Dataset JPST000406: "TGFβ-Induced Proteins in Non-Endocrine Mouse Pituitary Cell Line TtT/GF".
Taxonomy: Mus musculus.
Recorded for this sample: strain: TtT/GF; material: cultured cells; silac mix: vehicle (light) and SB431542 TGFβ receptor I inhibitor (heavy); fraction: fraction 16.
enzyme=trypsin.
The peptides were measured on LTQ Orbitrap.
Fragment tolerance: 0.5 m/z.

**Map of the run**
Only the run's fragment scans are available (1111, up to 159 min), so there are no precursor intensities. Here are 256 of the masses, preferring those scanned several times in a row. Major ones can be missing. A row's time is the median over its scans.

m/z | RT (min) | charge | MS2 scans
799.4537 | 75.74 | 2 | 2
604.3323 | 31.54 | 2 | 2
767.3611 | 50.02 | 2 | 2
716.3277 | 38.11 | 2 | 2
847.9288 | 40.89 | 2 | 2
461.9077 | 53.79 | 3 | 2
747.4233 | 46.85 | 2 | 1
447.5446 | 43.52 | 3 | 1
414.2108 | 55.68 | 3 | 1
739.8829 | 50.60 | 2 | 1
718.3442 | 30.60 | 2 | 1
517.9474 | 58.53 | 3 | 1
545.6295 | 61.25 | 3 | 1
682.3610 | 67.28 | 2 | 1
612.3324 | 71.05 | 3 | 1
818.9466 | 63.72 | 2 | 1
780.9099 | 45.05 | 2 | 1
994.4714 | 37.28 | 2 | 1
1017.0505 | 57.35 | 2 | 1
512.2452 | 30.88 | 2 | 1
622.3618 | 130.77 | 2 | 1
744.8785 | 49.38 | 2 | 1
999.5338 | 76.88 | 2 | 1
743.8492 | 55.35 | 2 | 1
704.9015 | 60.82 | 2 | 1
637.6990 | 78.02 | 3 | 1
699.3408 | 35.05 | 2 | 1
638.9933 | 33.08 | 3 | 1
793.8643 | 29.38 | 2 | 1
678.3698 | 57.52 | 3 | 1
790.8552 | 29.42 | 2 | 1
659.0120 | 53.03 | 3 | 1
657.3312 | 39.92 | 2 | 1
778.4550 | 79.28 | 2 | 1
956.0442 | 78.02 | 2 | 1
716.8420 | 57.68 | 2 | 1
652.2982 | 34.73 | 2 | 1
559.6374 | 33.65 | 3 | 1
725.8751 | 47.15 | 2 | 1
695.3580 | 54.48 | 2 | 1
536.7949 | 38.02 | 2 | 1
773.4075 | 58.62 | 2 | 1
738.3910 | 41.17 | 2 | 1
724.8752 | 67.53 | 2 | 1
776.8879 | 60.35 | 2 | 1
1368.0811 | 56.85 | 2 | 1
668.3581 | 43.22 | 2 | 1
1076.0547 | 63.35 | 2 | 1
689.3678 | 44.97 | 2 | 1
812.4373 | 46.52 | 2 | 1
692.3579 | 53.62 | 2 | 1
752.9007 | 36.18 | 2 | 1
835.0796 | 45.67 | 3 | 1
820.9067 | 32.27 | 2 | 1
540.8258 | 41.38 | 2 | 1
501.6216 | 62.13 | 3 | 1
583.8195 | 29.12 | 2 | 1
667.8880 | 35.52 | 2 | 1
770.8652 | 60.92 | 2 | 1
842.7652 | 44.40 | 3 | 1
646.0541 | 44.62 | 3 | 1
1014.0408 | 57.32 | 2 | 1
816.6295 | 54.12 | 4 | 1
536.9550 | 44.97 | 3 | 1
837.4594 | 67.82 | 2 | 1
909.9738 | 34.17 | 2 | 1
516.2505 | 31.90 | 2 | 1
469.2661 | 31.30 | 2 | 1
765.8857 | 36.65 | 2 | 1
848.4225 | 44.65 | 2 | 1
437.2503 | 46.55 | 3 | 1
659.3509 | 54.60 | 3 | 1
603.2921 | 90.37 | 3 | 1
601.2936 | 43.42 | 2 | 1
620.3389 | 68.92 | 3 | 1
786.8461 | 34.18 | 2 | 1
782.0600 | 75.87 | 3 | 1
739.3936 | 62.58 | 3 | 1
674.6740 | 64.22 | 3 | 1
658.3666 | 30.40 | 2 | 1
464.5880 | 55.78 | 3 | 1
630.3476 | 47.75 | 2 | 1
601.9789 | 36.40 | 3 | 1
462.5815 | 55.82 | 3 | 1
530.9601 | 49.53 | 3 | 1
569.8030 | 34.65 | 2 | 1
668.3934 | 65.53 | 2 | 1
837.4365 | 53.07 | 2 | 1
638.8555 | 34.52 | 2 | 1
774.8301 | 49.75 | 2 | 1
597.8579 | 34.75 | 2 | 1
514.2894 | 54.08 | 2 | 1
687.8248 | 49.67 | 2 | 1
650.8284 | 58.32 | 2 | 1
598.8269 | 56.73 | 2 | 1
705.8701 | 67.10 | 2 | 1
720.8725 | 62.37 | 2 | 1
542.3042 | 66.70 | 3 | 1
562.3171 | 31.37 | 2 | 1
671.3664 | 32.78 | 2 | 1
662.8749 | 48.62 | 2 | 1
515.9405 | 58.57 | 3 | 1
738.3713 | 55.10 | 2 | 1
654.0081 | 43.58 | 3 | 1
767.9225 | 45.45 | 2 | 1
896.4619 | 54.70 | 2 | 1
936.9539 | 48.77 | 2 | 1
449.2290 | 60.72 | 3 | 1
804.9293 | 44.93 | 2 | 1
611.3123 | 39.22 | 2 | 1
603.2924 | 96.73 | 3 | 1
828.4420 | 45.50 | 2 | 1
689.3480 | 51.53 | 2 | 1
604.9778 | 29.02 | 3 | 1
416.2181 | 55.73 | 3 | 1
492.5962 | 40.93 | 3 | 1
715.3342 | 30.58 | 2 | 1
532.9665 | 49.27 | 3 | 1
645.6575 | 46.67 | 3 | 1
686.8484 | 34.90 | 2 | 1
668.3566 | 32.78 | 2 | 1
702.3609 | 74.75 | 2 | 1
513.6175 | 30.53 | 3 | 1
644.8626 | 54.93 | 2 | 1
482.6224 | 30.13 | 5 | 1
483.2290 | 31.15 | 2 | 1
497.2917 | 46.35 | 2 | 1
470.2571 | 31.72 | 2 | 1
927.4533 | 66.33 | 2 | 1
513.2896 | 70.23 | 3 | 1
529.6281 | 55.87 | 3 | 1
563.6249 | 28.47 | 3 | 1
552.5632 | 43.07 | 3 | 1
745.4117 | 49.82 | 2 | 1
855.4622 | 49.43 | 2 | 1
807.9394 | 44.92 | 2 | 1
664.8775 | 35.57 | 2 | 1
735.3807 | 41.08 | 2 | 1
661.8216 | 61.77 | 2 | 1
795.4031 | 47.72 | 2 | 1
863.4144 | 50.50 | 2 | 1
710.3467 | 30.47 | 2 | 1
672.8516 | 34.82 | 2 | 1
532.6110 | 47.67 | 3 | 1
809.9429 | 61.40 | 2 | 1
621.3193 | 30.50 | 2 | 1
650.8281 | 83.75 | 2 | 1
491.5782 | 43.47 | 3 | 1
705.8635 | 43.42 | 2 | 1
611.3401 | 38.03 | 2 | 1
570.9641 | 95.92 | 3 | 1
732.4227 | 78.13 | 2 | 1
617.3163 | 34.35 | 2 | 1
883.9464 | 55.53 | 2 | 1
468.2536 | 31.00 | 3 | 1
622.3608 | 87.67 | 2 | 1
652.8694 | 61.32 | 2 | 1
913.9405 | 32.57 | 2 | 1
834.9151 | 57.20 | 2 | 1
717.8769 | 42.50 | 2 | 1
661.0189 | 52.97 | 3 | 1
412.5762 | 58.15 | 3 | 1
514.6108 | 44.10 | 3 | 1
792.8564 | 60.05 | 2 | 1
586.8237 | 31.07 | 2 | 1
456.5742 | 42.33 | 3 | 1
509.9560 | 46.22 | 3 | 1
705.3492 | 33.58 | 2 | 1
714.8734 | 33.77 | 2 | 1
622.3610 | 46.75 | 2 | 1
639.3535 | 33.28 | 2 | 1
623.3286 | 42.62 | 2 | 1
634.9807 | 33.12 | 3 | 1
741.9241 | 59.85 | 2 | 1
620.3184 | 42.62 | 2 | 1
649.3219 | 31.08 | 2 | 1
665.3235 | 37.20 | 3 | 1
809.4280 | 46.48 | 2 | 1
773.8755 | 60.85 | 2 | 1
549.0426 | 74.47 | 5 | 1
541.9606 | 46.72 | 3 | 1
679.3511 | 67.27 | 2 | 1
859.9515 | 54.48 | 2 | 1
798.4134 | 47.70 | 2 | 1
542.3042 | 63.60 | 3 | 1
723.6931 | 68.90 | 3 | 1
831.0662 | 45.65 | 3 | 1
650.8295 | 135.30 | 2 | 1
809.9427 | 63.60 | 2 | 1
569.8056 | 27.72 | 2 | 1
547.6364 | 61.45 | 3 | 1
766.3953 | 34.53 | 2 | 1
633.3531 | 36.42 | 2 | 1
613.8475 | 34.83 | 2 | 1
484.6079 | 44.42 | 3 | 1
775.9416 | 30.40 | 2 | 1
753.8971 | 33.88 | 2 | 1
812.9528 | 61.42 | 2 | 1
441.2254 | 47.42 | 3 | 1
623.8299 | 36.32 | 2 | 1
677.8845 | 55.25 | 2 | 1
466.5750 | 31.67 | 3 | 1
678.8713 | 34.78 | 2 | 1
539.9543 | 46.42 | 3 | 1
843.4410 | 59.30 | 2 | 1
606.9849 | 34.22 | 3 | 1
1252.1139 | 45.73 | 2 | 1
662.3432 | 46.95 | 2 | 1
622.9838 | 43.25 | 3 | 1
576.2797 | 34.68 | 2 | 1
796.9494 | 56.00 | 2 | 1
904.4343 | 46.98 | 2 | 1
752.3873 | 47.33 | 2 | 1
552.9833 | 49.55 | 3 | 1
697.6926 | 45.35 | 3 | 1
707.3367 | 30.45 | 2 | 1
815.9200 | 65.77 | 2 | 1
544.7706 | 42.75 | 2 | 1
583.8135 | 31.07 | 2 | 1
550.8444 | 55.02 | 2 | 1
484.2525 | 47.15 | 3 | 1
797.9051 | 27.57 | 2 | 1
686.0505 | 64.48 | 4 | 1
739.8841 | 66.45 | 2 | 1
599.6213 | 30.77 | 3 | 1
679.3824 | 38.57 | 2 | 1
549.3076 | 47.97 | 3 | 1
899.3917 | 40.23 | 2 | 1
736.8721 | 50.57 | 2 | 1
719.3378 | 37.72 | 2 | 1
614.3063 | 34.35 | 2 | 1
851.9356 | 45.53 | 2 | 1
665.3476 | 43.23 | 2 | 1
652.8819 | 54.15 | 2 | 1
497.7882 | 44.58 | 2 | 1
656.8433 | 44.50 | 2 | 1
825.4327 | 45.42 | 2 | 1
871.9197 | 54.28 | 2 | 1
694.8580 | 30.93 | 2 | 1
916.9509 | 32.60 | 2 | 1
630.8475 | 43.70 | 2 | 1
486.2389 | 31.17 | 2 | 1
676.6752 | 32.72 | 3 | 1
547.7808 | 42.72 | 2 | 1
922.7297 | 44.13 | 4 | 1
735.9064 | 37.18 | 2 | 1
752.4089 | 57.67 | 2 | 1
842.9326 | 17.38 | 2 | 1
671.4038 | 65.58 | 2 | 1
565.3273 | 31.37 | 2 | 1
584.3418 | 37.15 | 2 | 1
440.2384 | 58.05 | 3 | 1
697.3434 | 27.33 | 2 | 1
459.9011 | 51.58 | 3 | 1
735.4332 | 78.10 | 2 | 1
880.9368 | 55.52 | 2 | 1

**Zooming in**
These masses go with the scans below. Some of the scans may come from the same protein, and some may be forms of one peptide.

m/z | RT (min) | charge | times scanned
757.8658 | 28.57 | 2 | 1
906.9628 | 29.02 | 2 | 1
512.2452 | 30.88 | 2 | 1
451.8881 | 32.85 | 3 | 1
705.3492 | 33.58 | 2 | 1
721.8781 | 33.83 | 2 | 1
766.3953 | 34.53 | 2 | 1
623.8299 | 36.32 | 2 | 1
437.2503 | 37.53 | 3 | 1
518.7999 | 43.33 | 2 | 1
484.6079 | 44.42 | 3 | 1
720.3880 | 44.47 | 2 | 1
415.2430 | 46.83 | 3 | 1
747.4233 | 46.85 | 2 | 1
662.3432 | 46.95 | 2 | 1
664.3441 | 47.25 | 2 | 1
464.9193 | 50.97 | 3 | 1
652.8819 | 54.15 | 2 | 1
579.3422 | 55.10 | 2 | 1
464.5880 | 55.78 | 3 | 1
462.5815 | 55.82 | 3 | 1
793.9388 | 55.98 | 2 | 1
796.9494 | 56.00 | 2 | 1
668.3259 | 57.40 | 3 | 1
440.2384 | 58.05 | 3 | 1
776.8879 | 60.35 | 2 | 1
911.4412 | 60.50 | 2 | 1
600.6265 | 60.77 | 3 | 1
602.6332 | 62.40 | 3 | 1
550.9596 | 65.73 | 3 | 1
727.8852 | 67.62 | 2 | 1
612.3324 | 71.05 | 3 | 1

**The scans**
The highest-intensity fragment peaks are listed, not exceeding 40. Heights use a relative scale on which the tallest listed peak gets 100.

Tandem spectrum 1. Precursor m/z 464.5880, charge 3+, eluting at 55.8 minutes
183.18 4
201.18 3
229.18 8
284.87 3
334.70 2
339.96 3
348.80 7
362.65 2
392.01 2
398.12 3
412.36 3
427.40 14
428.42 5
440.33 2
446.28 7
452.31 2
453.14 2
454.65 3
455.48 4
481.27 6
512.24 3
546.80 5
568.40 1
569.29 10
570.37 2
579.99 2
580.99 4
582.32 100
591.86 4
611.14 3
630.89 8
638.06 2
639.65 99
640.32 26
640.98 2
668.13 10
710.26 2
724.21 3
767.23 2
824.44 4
Possible sequences:
  IDAMHGVVGPYVK[Label:13C(6)] (confidence 99%)
From: Phosphoglucomutase-1 (Pgm1, Q9D0F9)
Peak annotations: 229.18 is b2; 334.70 is y6^2; 412.36 is b8^2; 481.27 is y9^2; 512.24 is y4; 546.80 is y10^2; 569.29 is y5; 570.37 is y5 isotope; 582.32 is y11^2; 639.65 is y12^2; 724.21 is b7; 824.44 is y8

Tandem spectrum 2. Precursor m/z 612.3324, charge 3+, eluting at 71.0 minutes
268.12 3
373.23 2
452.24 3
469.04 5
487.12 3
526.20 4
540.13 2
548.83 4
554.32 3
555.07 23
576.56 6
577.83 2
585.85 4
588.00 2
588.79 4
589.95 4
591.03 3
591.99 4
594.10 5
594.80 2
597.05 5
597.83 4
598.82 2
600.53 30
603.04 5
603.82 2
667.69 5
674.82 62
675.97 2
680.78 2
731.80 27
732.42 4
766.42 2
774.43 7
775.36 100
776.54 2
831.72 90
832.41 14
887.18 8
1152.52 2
Possible sequences:
  ATISNPVTGALETVHYR[Label:13C(6)] (confidence 90%)
From: Prolyl 4-hydroxylase subunit alpha-1 (P4ha1, Q60715)
Peak annotations: 268.12 is b3-18; 373.23 is b4; 487.12 is b5; 526.20 is y9^2; 555.07 is y15^3; 577.83 is b12^2; 674.82 is y12^2; 731.80 is y13^2; 775.36 is y14^2; 831.72 is y15^2; 1152.52 is y10

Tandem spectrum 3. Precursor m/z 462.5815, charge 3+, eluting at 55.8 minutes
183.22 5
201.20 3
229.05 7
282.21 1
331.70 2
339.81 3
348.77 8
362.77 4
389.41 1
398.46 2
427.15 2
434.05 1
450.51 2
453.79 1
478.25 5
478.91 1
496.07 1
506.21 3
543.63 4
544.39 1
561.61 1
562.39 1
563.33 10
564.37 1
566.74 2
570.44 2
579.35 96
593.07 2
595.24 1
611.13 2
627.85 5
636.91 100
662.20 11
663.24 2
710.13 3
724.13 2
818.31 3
Compared with scan 1, the neutral mass is about 6.02 Da lighter. Shared peaks include scan 1's b7. Moved by the same mass, divided by the ion's charge: scan 1's y4 to 506.21, y5 to 563.33, y8 to 818.31, y9^2 to 478.25, y10^2 to 543.63.
Possible sequences:
  IDAMHGVVGPYVK (confidence 99%)
From: Phosphoglucomutase-1 (Pgm1, Q9D0F9)
Peak annotations: 478.25 is y9^2; 506.21 is y4; 543.63 is y10^2; 563.33 is y5; 564.37 is y5 isotope; 579.35 is y11^2; 627.85 is y12-18^2; 636.91 is y12^2; 662.20 is y6; 663.24 is y6 isotope; 724.13 is b7; 818.31 is y8

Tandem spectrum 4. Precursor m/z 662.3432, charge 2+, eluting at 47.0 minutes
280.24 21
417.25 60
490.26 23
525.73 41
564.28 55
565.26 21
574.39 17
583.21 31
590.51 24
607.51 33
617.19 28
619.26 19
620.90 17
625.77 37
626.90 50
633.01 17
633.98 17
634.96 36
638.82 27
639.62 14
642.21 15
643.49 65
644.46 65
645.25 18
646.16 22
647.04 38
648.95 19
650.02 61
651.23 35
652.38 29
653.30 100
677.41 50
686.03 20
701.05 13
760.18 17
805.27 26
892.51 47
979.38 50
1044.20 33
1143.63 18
Possible sequences:
  ASDASSQLFHVR[Label:13C(6)] (confidence 99%)
From: 1-phosphatidylinositol 4,5-bisphosphate phosphodiesterase gamma-1 (Plcg1, Q62077)
Peak annotations: 280.24 is y2; 417.25 is y3; 490.26 is y8^2; 525.73 is y9^2; 564.28 is y4; 565.26 is y4 isotope; 574.39 is y10-18^2; 583.21 is y10^2; 619.26 is a7; 626.90 is y11^2; 647.04 is b7; 653.30 is prec-18^2; 677.41 is y5; 760.18 is b8; 805.27 is y6; 892.51 is y7; 979.38 is y8; 1044.20 is b10; 1143.63 is b11

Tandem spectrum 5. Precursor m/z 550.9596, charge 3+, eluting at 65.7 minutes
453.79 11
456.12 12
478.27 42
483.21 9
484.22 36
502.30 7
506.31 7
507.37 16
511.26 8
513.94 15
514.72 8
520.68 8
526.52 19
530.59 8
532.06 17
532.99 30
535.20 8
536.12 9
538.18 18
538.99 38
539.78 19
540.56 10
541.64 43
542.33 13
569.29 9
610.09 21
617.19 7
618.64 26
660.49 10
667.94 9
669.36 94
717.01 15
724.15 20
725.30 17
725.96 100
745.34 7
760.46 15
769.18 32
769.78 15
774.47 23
Possible sequences:
  LSLTQSDISHIGSMR[Label:13C(6)] (confidence 99%)
From: Core histone macro-H2A.2 (Macroh2a2, Q8CCK0)
Peak annotations: 453.79 is y8^2; 456.12 is y4; 484.22 is y13^3; 502.30 is y9-18^2; 511.26 is y9^2; 541.64 is b10^2; 569.29 is y5; 669.36 is y12^2; 725.96 is y13^2; 745.34 is b7; 769.18 is y14^2

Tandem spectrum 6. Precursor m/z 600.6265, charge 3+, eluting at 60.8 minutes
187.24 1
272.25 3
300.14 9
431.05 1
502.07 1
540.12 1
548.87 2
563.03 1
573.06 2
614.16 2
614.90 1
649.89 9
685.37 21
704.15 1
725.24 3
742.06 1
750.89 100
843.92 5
Possible sequences:
  LWMAAMQQDPVASSHK (confidence 90%)
From: Glutathione S-transferase omega-1 (Gsto1, O09131)
Peak annotations: 300.14 is b2; 431.05 is b3; 502.07 is b4; 573.06 is b5; 614.16 is y11^2; 649.89 is y12^2; 685.37 is y13^2; 704.15 is b6; 725.24 is y7; 750.89 is y14^2; 843.92 is y15^2

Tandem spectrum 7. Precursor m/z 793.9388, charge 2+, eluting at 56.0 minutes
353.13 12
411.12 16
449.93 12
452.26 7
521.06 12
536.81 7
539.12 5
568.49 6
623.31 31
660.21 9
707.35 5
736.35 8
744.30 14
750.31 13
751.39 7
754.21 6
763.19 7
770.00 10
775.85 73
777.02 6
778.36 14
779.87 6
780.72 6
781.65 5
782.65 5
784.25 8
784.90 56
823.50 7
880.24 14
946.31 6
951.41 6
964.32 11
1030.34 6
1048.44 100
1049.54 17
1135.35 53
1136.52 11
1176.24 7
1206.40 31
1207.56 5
Possible sequences:
  VPALASPAGSLPDHVR (confidence 99%)
From: DNA (cytosine-5)-methyltransferase 1 (Dnmt1, P13864)
Peak annotations: 353.13 is a4; 411.12 is y3; 452.26 is b5; 521.06 is b6-18; 539.12 is b6; 623.31 is y5; 660.21 is y13^2; 707.35 is b8; 736.35 is y6; 744.30 is y15^2; 784.90 is prec-18^2; 880.24 is y8; 946.31 is b11-18; 951.41 is y9; 964.32 is b11; 1030.34 is y10-18; 1048.44 is y10; 1049.54 is y10 isotope; 1135.35 is y11; 1136.52 is y11 isotope; 1206.40 is y12; 1207.56 is y12 isotope

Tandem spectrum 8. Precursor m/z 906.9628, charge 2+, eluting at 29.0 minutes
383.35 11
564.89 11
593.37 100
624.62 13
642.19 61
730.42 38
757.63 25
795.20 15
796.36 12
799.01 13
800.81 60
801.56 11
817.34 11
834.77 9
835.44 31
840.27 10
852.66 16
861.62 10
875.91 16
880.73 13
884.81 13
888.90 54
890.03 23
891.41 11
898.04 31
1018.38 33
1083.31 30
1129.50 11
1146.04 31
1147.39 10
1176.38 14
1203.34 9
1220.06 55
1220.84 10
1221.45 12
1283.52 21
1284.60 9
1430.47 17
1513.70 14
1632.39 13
Possible sequences:
  LVSTEHQC[Carbamidomethyl]QHPLTTR[Label:13C(6)] (confidence 99%)
From: Latent-transforming growth factor beta-binding protein 3 (Ltbp3, Q61810)
Peak annotations: 593.37 is y5; 642.19 is y10^2; 730.42 is y6; 795.20 is b7; 800.81 is y13^2; 840.27 is y7-18; 898.04 is prec-18^2; 1018.38 is y8; 1083.31 is b9; 1129.50 is y9-17; 1203.34 is b10-17; 1283.52 is y10; 1284.60 is y10 isotope; 1430.47 is b12; 1513.70 is y12; 1632.39 is b14

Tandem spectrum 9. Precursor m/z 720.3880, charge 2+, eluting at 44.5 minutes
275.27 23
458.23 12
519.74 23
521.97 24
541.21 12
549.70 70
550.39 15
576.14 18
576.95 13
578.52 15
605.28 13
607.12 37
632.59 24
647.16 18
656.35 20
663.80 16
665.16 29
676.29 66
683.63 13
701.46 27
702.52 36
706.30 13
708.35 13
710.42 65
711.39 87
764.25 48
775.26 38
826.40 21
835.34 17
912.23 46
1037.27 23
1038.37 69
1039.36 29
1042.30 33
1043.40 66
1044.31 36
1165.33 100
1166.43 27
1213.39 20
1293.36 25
Possible sequences:
  ILDWHVANTDKK (confidence 99%)
From: Transaldolase (Taldo1, Q93092)
Peak annotations: 275.27 is y2; 549.70 is y9^2; 605.28 is y5; 607.12 is y10^2; 647.16 is b5-18; 663.80 is y11^2; 665.16 is b5; 676.29 is y6; 711.39 is prec-18^2; 764.25 is b6; 775.26 is y7; 835.34 is b7; 912.23 is y8; 1165.33 is b10; 1166.43 is b10 isotope; 1213.39 is y10; 1293.36 is b11

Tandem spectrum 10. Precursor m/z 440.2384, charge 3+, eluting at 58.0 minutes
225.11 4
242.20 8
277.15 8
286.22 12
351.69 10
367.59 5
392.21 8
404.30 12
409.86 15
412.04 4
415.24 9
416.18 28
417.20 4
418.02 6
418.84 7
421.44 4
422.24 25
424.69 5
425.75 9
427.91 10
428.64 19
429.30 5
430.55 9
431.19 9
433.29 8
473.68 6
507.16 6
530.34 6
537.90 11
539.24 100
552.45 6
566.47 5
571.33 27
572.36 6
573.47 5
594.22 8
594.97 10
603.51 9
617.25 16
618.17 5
Possible sequences:
  LQM[Oxidation]VEMPLAHK[Label:13C(6)] (confidence 95%)
From: Serpin H1 (Serpinh1, P19324)
Peak annotations: 225.11 is b2-17; 242.20 is b2; 286.22 is y5^2; 351.69 is y6^2; 416.18 is y7^2; 539.24 is y9^2; 571.33 is y5; 572.36 is y5 isotope; 603.51 is y10^2; 617.25 is b5; 618.17 is b5 isotope

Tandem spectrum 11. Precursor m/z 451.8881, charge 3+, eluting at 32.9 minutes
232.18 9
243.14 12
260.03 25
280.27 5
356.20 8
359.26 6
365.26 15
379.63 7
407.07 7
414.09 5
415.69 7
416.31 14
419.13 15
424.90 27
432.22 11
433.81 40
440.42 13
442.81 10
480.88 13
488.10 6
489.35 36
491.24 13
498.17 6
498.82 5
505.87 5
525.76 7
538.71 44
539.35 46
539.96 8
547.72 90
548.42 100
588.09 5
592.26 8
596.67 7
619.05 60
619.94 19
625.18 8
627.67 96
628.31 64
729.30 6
Possible sequences:
  VC[Carbamidomethyl]VEHHTFYR[Label:13C(6)] (confidence 99%)
From: Band 4.1-like protein 2 (Epb41l2, O70318)
Peak annotations: 232.18 is a2; 260.03 is b2; 356.20 is y5-18^2; 359.26 is b3; 365.26 is y5^2; 419.13 is y9^3; 424.90 is y6-18^2; 432.22 is b7^2; 433.81 is y6^2; 488.10 is b4; 491.24 is y3; 498.17 is y7^2; 505.87 is b8^2; 547.72 is y8^2; 592.26 is y4; 625.18 is b5; 627.67 is y9^2; 729.30 is y5

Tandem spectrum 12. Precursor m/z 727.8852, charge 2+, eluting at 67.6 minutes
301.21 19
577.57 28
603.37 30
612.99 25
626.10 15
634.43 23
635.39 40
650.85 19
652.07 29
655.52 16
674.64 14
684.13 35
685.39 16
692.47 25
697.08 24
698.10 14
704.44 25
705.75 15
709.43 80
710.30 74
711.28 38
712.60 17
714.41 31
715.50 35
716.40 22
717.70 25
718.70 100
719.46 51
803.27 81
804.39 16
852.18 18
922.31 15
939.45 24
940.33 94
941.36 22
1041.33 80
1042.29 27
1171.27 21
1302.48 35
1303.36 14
Possible sequences:
  ANDLTHSLSSYLK[Label:13C(6)] (confidence 99%)
From: Protein CMSS1 (Cmss1, Q9CZT6)
Peak annotations: 577.57 is y10^2; 603.37 is y5; 635.39 is y11^2; 652.07 is b6; 692.47 is y12^2; 718.70 is prec-18^2; 803.27 is y7; 804.39 is y7 isotope; 852.18 is b8; 922.31 is b9-17 or y8-18; 939.45 is b9; 940.33 is y8; 941.36 is y8 isotope; 1041.33 is y9; 1042.29 is y9 isotope; 1171.27 is b11-18; 1302.48 is b12; 1303.36 is b12 isotope

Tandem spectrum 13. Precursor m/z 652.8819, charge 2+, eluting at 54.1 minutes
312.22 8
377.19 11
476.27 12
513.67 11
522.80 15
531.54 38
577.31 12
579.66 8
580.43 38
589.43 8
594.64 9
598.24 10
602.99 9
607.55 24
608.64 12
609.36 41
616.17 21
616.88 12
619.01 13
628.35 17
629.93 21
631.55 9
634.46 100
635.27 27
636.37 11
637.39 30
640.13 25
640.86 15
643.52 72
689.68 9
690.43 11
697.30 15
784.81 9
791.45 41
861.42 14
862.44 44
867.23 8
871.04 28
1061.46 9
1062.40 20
Possible sequences:
  LESIATTLVSHK[Label:13C(6)] (confidence 99%)
From: Rabankyrin-5 (Ankfy1, Q810B6)
Peak annotations: 312.22 is b3-18; 377.19 is y3; 476.27 is y4; 531.54 is y10^2; 589.43 is y5; 643.52 is prec-18^2; 690.43 is y6; 791.45 is y7; 862.44 is y8; 1062.40 is y10

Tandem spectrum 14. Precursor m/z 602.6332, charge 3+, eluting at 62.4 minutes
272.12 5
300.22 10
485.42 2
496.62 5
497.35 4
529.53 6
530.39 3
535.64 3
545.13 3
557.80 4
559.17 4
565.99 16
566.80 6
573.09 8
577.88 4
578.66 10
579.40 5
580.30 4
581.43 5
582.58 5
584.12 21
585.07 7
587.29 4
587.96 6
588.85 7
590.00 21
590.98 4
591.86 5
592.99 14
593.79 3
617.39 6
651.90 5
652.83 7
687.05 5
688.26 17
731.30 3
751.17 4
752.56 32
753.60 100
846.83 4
Relative to scan 6, this peptide measures about 6.02 Da heavier. The peaks in common include scan 6's b2. Shifted by that mass, divided by the ion's charge: that scan's y7 to 731.30, y12^2 to 652.83, y13^2 to 688.26, y14^2 to 753.60.
Possible sequences:
  LWMAAMQQDPVASSHK[Label:13C(6)] (confidence 90%)
From: Glutathione S-transferase omega-1 (Gsto1, O09131)
Peak annotations: 300.22 is b2; 652.83 is y12^2; 688.26 is y13^2; 731.30 is y7; 753.60 is y14^2

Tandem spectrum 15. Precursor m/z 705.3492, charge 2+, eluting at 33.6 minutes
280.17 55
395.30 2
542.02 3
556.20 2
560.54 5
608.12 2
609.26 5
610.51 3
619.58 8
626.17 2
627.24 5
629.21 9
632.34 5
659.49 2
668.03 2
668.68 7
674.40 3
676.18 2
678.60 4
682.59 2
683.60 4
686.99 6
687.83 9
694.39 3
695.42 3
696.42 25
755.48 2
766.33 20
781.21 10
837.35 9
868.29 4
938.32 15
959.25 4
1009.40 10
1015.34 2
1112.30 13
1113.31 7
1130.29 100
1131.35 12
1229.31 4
Possible sequences:
  GNTQATAHSFDVR[Label:13C(6)] (confidence 99%)
From: Protein odr-4 homolog (Odr4, Q4PJX1)
Peak annotations: 280.17 is y2; 395.30 is y3; 556.20 is b6-17; 626.17 is b7-18; 627.24 is b7-17; 629.21 is y5; 696.42 is prec-18^2; 766.33 is y6; 781.21 is b8; 837.35 is y7; 868.29 is b9; 938.32 is y8; 1009.40 is y9; 1015.34 is b10; 1112.30 is b11-18; 1130.29 is b11; 1131.35 is b11 isotope; 1229.31 is b12

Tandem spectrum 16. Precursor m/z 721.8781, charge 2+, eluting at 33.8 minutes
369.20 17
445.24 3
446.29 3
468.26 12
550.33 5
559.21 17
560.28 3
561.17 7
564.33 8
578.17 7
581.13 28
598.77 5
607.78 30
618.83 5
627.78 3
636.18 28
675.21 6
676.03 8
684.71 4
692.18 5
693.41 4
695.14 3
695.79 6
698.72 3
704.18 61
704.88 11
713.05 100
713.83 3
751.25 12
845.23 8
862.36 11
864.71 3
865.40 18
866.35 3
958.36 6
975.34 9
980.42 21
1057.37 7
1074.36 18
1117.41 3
Possible sequences:
  GNGPHDNGIIVSTR[Label:13C(6)] (confidence 99%)
From: Plexin-B2 (Plxnb2, B2RXS4)
Peak annotations: 369.20 is y3; 445.24 is b5-18; 468.26 is y4; 559.21 is y10^2; 561.17 is b6-17; 564.33 is y5-17; 578.17 is b6; 581.13 is y5; 607.78 is y11^2; 636.18 is y12^2; 675.21 is b7-17; 692.18 is b7; 713.05 is prec-18^2; 751.25 is y7; 845.23 is b9-17; 862.36 is b9; 865.40 is y8; 866.35 is y8 isotope; 958.36 is b10-17; 975.34 is b10; 980.42 is y9; 1057.37 is b11-17; 1074.36 is b11; 1117.41 is y10

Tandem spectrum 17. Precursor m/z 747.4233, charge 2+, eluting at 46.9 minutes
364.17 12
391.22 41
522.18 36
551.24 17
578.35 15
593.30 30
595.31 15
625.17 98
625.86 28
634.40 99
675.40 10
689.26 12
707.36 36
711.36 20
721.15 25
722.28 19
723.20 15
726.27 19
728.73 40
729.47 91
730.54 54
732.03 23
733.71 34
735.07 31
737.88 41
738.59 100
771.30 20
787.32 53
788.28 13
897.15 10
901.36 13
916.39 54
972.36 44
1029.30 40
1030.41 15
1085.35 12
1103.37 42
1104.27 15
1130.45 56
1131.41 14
Possible sequences:
  LLHTLEGHAMPIR[Label:13C(6)] (confidence 99%)
From: Superkiller complex protein 8 (Skic8, Q9ERF3)
Peak annotations: 364.17 is b3; 391.22 is y3; 522.18 is y4; 578.35 is b5; 593.30 is y5; 634.40 is y11^2; 689.26 is b6-18; 707.36 is b6; 738.59 is prec-18^2; 787.32 is y7; 788.28 is y7 isotope; 901.36 is b8; 916.39 is y8; 972.36 is b9; 1029.30 is y9; 1030.41 is y9 isotope; 1085.35 is b10-18; 1103.37 is b10; 1104.27 is b10 isotope; 1130.45 is y10; 1131.41 is y10 isotope

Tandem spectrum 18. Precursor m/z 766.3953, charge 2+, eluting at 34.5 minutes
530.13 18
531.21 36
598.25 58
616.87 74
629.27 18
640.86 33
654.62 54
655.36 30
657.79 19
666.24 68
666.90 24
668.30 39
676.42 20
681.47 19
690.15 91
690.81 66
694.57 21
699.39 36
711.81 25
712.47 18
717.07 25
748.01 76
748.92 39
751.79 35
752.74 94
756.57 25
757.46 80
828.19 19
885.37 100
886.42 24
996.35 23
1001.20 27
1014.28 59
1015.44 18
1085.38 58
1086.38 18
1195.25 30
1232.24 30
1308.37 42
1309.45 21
Possible sequences:
  VTVFAEGC[Carbamidomethyl]HGHLAK[Label:13C(6)] (confidence 99%)
From: Electron transfer flavoprotein-ubiquinone oxidoreductase, mitochondrial (Etfdh, Q921G7)
Peak annotations: 531.21 is y5; 598.25 is b11^2; 616.87 is y11^2; 629.27 is b6-18; 666.24 is y12^2; 668.30 is y6; 690.15 is b13^2; 717.07 is y13^2; 757.46 is prec-18^2; 828.19 is y7; 885.37 is y8; 886.42 is y8 isotope; 996.35 is y9-18; 1001.20 is b9; 1014.28 is y9; 1015.44 is y9 isotope; 1085.38 is y10; 1086.38 is y10 isotope; 1195.25 is b11; 1232.24 is y11; 1308.37 is b12; 1309.45 is b12 isotope

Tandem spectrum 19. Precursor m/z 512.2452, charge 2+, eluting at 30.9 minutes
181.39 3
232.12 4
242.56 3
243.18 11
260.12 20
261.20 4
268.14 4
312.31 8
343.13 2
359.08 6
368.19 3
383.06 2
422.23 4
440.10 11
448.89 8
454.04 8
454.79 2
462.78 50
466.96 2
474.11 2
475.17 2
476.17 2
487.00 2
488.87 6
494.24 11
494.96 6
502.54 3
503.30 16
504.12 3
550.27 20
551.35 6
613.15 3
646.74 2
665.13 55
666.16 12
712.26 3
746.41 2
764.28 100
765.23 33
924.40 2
Possible sequences:
  VC[Carbamidomethyl]VDTHMR[Label:13C(6)] (confidence 99%)
From: Fibrillin-1 (Fbn1, Q61554) (or a close relative)
Peak annotations: 232.12 is a2; 260.12 is b2; 312.31 is y2; 359.08 is b3; 448.89 is y3; 462.78 is y7^2; 474.11 is b4; 503.30 is prec-18^2; 550.27 is y4; 551.35 is y4 isotope; 665.13 is y5; 666.16 is y5 isotope; 712.26 is b6; 746.41 is y6-18; 764.28 is y6; 765.23 is y6 isotope; 924.40 is y7

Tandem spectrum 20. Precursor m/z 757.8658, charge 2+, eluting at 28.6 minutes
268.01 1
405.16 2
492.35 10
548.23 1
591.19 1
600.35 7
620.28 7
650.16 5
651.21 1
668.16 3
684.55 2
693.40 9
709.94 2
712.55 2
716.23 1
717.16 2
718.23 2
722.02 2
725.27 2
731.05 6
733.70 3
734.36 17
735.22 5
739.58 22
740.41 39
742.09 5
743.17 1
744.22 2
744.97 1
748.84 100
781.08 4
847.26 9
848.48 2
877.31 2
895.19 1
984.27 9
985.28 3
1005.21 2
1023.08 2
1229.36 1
Possible sequences:
  EWSQHINGASHSR[Label:13C(6)] (confidence 99%)
From: Matrin-3 (Matr3, Q8K310)
Peak annotations: 405.16 is y3; 492.35 is y4; 600.35 is y11^2; 620.28 is y6; 650.16 is b5-18; 668.16 is b5; 693.40 is y12^2; 734.36 is y7; 735.22 is y7 isotope; 748.84 is prec-18^2; 781.08 is b6; 847.26 is y8; 984.27 is y9; 985.28 is y9 isotope

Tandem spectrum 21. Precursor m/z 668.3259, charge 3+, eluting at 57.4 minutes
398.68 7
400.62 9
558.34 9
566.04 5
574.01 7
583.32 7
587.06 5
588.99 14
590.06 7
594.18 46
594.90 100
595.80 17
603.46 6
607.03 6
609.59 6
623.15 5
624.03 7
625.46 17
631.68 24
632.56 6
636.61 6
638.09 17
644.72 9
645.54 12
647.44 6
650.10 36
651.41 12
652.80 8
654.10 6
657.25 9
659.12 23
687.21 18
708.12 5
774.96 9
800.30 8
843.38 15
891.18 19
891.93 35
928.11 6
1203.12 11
Possible sequences:
  GYPHLC[Carbamidomethyl]SIC[Carbamidomethyl]DLPVHSNK[Label:13C(6)] (confidence 99%)
From: Matrin-3 (Matr3, Q8K310)
Peak annotations: 400.62 is y7^2; 594.90 is y10^2 or y15^3; 638.09 is y11^2; 650.10 is b11-18^2 or b11-17^2; 659.12 is b11^2; 687.21 is y6; 774.96 is y13^2; 800.30 is y7; 843.38 is y14^2; 891.93 is y15^2; 928.11 is b8; 1203.12 is b10

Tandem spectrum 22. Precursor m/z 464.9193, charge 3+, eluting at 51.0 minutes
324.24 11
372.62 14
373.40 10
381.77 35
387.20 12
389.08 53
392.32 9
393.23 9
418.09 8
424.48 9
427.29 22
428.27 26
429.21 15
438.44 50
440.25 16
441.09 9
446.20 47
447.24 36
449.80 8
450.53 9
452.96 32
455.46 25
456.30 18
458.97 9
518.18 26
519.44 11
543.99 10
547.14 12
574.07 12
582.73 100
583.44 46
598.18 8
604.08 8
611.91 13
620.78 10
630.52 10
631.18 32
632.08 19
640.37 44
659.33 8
Possible sequences:
  LDHK[Label:13C(6)]FDLMYAK[Label:13C(6)] (confidence 99%)
From: Tubulin alpha-1A chain (Tuba1a, P68369) (or a close relative)
Peak annotations: 324.24 is b5^2; 381.77 is b6^2; 387.20 is y3; 389.08 is y9^3; 438.44 is b7^2; 458.97 is prec-18^3; 518.18 is y4; 582.73 is y9^2; 620.78 is b10^2; 631.18 is y5; 640.37 is y10^2

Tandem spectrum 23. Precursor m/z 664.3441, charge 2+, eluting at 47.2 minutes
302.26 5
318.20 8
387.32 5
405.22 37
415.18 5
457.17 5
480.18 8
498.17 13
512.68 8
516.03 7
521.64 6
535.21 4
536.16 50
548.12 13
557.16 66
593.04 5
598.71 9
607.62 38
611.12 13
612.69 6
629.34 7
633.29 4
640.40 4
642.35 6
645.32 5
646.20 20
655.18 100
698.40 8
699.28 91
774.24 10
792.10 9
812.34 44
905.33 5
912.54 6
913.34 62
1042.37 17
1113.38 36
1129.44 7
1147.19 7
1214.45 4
Possible sequences:
  ITAETLYMSHR[Label:13C(6)] (confidence 99%)
From: Extended synaptotagmin-1 (Esyt1, Q3U7R1)
Peak annotations: 318.20 is y2; 405.22 is y3; 415.18 is b4; 457.17 is y7^2; 498.17 is b5-18; 512.68 is y8-18^2; 516.03 is b5; 521.64 is y8^2; 536.16 is y4; 548.12 is y9-18^2; 557.16 is y9^2; 598.71 is y10-18^2; 607.62 is y10^2; 611.12 is b6-18; 629.34 is b6; 655.18 is prec-18^2; 699.28 is y5; 774.24 is b7-18; 792.10 is b7; 812.34 is y6; 905.33 is b8-18; 913.34 is y7; 1042.37 is y8; 1113.38 is y9; 1129.44 is b10-18; 1214.45 is y10

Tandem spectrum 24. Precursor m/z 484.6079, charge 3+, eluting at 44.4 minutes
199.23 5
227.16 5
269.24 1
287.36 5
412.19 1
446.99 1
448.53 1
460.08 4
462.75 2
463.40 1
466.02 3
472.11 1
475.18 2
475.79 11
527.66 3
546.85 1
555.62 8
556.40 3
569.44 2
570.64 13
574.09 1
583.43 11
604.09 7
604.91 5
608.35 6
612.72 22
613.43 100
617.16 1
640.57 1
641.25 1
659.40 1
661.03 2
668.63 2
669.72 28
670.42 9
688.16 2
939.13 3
Against scan 9, this peptide measures about 12.04 Da heavier. Shifted by that mass, divided by the ion's charge: that scan's y2 to 287.36, y9^2 to 555.62, y10^2 to 613.43, y11^2 to 669.72.
Possible sequences:
  ILDWHVANTDK[Label:13C(6)]K[Label:13C(6)] (confidence 99%)
From: Transaldolase (Taldo1, Q93092)
Peak annotations: 199.23 is a2; 227.16 is b2; 287.36 is y2; 475.18 is b8^2; 555.62 is y9^2; 583.43 is b10^2; 613.43 is y10^2; 661.03 is y11-18^2; 669.72 is y11^2

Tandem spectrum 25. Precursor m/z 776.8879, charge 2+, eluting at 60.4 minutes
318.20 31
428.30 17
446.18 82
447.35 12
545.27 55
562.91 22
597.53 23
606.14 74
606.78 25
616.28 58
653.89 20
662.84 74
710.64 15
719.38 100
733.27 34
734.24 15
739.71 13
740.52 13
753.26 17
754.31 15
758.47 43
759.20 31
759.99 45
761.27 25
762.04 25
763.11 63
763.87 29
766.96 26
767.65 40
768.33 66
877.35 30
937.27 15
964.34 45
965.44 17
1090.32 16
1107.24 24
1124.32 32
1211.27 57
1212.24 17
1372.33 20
Possible sequences:
  DLLSC[Carbamidomethyl]SNFAVQHR[Label:13C(6)] (confidence 99%)
From: Matrilin-2 (Matn2, O08746)
Peak annotations: 318.20 is y2; 446.18 is y3; 447.35 is y3 isotope; 545.27 is y4; 562.91 is y9^2; 606.14 is y10^2; 616.28 is y5; 653.89 is y11-18^2; 662.84 is y11^2; 719.38 is y12^2; 763.11 is y6; 767.65 is prec-18^2; 877.35 is y7; 937.27 is b8; 964.34 is y8; 965.44 is y8 isotope; 1090.32 is b10-17; 1107.24 is b10; 1124.32 is y9; 1211.27 is y10; 1212.24 is y10 isotope; 1372.33 is b12

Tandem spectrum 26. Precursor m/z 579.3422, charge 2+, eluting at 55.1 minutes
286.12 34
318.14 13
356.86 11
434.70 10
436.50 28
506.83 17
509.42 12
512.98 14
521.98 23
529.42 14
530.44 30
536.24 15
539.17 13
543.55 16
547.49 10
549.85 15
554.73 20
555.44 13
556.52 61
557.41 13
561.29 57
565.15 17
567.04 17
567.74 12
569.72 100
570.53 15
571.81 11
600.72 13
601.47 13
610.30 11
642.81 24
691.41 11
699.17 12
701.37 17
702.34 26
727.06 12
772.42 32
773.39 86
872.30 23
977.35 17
Possible sequences:
  DGLVATAVLHR[Label:13C(6)] (confidence 99%)
From: Plexin-B2 (Plxnb2, B2RXS4)
Peak annotations: 286.12 is b3; 318.14 is y2; 521.98 is y10^2; 530.44 is y4; 539.17 is b6-18; 601.47 is y5; 610.30 is b7-18; 702.34 is y6; 773.39 is y7; 872.30 is y8; 977.35 is b10

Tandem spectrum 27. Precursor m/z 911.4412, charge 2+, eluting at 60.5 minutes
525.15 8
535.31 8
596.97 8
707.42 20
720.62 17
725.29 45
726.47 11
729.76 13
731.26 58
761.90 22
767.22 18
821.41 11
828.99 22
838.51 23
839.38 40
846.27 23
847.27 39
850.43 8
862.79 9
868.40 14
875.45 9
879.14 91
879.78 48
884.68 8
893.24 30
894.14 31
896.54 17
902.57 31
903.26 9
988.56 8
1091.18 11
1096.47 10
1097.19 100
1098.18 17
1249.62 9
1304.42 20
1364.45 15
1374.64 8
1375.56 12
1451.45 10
Possible sequences:
  LWMAAM[Oxidation]QQDPVASSHK[Label:13C(6)] (confidence 50%)
  LWM[Oxidation]AAMQQDPVASSHK[Label:13C(6)] (confidence 25%)
  something else (confidence 25%)
Localization is not certain.
From: Glutathione S-transferase omega-1 (Gsto1, O09131), if the peptide is right
Peak annotations (first sequence): 535.31 is y5; 731.26 is y7; 761.90 is y14^2; 846.27 is y8; 902.57 is prec-18^2; 1091.18 is b9; 1249.62 is y11; 1374.64 is y13-17

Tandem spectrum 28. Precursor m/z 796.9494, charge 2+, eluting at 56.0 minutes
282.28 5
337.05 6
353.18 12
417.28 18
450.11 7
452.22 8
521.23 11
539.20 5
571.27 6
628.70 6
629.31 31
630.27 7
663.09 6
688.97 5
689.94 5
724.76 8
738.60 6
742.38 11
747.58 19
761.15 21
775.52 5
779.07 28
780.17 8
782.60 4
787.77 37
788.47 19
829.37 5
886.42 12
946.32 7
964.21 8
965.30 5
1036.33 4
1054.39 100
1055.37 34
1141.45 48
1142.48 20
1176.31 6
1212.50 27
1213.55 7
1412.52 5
Compared with scan 7, this peptide measures about 6.02 Da heavier. The peaks in common include scan 7's b5, b6 and b11. Moved by the same mass: scan 7's y3 to 417.28, y5 to 629.31, y6 to 742.38, y8 to 886.42, y10 to 1054.39.
Possible sequences:
  VPALASPAGSLPDHVR[Label:13C(6)] (confidence 99%)
From: DNA (cytosine-5)-methyltransferase 1 (Dnmt1, P13864)
Peak annotations: 353.18 is a4; 417.28 is y3; 452.22 is b5; 521.23 is b6-18; 539.20 is b6; 571.27 is y11^2; 629.31 is y5; 630.27 is y5 isotope; 689.94 is y14-18^2; 742.38 is y6; 747.58 is y15^2; 787.77 is prec-18^2; 829.37 is y7; 886.42 is y8; 946.32 is b11-18; 964.21 is b11; 965.30 is b11 isotope; 1036.33 is y10-18; 1054.39 is y10; 1055.37 is y10 isotope; 1141.45 is y11; 1142.48 is y11 isotope; 1176.31 is b13; 1212.50 is y12; 1213.55 is y12 isotope; 1412.52 is b15

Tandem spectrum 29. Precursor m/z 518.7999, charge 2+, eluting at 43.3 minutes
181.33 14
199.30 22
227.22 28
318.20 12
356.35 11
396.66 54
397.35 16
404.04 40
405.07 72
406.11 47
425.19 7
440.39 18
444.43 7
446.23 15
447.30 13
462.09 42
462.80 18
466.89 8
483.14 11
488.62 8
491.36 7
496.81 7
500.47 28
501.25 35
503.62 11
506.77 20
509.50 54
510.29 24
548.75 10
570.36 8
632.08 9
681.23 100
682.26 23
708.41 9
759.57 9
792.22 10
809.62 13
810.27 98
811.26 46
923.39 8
Possible sequences:
  ILEYISHR[Label:13C(6)] (confidence 99%)
From: Endoribonuclease LACTB2 (Lactb2, Q99KR3)
Peak annotations: 199.30 is a2; 227.22 is b2; 318.20 is y2; 356.35 is b3; 405.07 is y3; 462.09 is y7^2; 491.36 is a4; 501.25 is b4-18 or y4-17; 509.50 is prec-18^2; 632.08 is b5; 681.23 is y5; 682.26 is y5 isotope; 810.27 is y6; 811.26 is y6 isotope; 923.39 is y7

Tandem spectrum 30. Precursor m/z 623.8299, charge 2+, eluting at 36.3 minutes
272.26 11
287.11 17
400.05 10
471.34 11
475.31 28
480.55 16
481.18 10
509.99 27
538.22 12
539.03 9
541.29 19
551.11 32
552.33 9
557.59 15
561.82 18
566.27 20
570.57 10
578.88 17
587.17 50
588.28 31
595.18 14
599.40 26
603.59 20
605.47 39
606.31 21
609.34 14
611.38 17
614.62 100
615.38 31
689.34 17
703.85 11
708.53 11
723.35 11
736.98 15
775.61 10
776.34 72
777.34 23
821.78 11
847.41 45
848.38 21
Possible sequences:
  DGNLASTLGQHK[Label:13C(6)] (confidence 99%)
From: F-box-like/WD repeat-containing protein TBL1X (Tbl1x, Q9QXE7) (or a close relative)
Peak annotations: 287.11 is b3; 400.05 is b4; 475.31 is y4; 566.27 is y11^2; 614.62 is prec-18^2; 689.34 is y6; 776.34 is y7; 777.34 is y7 isotope; 847.41 is y8; 848.38 is y8 isotope

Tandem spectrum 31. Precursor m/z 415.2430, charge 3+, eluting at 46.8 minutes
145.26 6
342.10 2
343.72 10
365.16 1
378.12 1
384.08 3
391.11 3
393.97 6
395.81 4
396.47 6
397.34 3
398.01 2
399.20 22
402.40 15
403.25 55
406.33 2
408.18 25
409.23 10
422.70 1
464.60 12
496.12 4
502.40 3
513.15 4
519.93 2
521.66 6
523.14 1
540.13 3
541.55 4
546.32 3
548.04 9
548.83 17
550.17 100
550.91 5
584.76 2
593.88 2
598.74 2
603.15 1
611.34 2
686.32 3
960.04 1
Possible sequences:
  GSGNLEAIHVIK[Label:13C(6)] (confidence 99%)
From: T-complex protein 1 subunit beta (Cct2, P80314)
Peak annotations: 145.26 is b2; 343.72 is y6^2; 396.47 is y11^3; 399.20 is y7-18^2; 408.18 is y7^2; 464.60 is y8^2; 502.40 is y4; 541.55 is y10-18^2; 546.32 is b11^2; 550.17 is y10^2; 611.34 is b7-18; 686.32 is y6

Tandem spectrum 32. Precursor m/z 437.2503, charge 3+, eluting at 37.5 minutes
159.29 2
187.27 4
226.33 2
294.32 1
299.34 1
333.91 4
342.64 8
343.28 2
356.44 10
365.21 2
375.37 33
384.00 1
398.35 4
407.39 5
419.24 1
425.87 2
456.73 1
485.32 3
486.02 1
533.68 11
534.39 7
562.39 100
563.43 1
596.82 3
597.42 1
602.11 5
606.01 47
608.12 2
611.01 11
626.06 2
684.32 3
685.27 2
Possible sequences:
  VSGPGVEPHGVLR[Label:13C(6)] (confidence 99%)
From: Filamin-C (Flnc, Q8VHX6)
Peak annotations: 187.27 is b2; 342.64 is y6^2; 356.44 is y10^3; 375.37 is y11^3 or y3-18; 407.39 is y7^2; 485.32 is y9^2; 533.68 is y10^2; 562.39 is y11^2; 596.82 is y12-18^2; 606.01 is y12^2; 684.32 is y6; 685.27 is y6 isotope

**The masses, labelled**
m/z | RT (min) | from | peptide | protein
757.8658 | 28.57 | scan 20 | EWSQHINGASHSR[Label:13C(6)] | Matr3
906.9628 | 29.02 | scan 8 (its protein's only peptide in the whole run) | LVSTEHQC[Carbamidomethyl]QHPLTTR[Label:13C(6)] | Ltbp3 (rests on one peptide)
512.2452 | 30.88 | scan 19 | VC[Carbamidomethyl]VDTHMR[Label:13C(6)] | Fbn1 (or a close relative)
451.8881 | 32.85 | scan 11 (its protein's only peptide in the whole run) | VC[Carbamidomethyl]VEHHTFYR[Label:13C(6)] | Epb41l2 (rests on one peptide)
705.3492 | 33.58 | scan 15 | GNTQATAHSFDVR[Label:13C(6)] | Odr4
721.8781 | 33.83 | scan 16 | GNGPHDNGIIVSTR[Label:13C(6)] | Plxnb2
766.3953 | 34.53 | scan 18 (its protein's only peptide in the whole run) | VTVFAEGC[Carbamidomethyl]HGHLAK[Label:13C(6)] | Etfdh (rests on one peptide)
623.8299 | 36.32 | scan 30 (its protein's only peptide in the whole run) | DGNLASTLGQHK[Label:13C(6)] | Tbl1x (or a close relative) (rests on one peptide)
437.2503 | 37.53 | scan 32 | VSGPGVEPHGVLR[Label:13C(6)] | Flnc
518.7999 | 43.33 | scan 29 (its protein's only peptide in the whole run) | ILEYISHR[Label:13C(6)] | Lactb2 (rests on one peptide)
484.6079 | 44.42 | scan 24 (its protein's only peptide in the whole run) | ILDWHVANTDK[Label:13C(6)]K[Label:13C(6)] | Taldo1 (rests on one peptide)
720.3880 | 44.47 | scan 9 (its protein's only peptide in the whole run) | ILDWHVANTDKK | Taldo1 (rests on one peptide)
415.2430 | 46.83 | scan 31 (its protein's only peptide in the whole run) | GSGNLEAIHVIK[Label:13C(6)] | Cct2 (rests on one peptide)
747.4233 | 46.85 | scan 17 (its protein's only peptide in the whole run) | LLHTLEGHAMPIR[Label:13C(6)] | Skic8 (rests on one peptide)
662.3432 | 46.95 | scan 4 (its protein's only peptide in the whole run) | ASDASSQLFHVR[Label:13C(6)] | Plcg1 (rests on one peptide)
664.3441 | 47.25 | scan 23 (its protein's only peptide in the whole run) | ITAETLYMSHR[Label:13C(6)] | Esyt1 (rests on one peptide)
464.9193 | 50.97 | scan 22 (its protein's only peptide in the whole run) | LDHK[Label:13C(6)]FDLMYAK[Label:13C(6)] | Tuba1a (or a close relative) (rests on one peptide)
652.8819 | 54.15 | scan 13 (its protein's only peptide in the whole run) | LESIATTLVSHK[Label:13C(6)] | Ankfy1 (rests on one peptide)
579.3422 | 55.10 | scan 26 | DGLVATAVLHR[Label:13C(6)] | Plxnb2
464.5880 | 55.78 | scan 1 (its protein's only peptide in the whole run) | IDAMHGVVGPYVK[Label:13C(6)] | Pgm1 (rests on one peptide)
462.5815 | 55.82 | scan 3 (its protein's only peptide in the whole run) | IDAMHGVVGPYVK | Pgm1 (rests on one peptide)
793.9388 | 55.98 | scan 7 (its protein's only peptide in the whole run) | VPALASPAGSLPDHVR | Dnmt1 (rests on one peptide)
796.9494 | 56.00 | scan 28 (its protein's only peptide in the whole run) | VPALASPAGSLPDHVR[Label:13C(6)] | Dnmt1 (rests on one peptide)
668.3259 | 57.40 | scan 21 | GYPHLC[Carbamidomethyl]SIC[Carbamidomethyl]DLPVHSNK[Label:13C(6)] | Matr3
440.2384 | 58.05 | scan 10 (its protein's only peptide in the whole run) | LQM[Oxidation]VEMPLAHK[Label:13C(6)] | Serpinh1 (rests on one peptide)
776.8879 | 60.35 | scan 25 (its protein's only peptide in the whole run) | DLLSC[Carbamidomethyl]SNFAVQHR[Label:13C(6)] | Matn2 (rests on one peptide)
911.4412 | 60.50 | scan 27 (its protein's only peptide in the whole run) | LWMAAM[Oxidation]QQDPVASSHK[Label:13C(6)] (only a guess) | Gsto1, if the peptide is right (rests on one peptide)
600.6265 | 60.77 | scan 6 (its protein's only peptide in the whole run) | LWMAAMQQDPVASSHK | Gsto1 (rests on one peptide)
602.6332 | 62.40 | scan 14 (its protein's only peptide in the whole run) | LWMAAMQQDPVASSHK[Label:13C(6)] | Gsto1 (rests on one peptide)
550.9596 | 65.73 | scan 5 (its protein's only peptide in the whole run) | LSLTQSDISHIGSMR[Label:13C(6)] | Macroh2a2 (rests on one peptide)
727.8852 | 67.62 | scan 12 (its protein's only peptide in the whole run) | ANDLTHSLSSYLK[Label:13C(6)] | Cmss1 (rests on one peptide)
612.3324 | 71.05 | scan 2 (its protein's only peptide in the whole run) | ATISNPVTGALETVHYR[Label:13C(6)] | P4ha1 (rests on one peptide)

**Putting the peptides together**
- Scans 16 and 26: 2 peptides of Plexin-B2 (Plxnb2, B2RXS4). These scans cover residues 173-186 and 379-389 of its 1842 residues.
- Scans 20 and 21: 2 peptides of Matrin-3 (Matr3, Q8K310). These scans cover residues 288-317 of its 846 residues.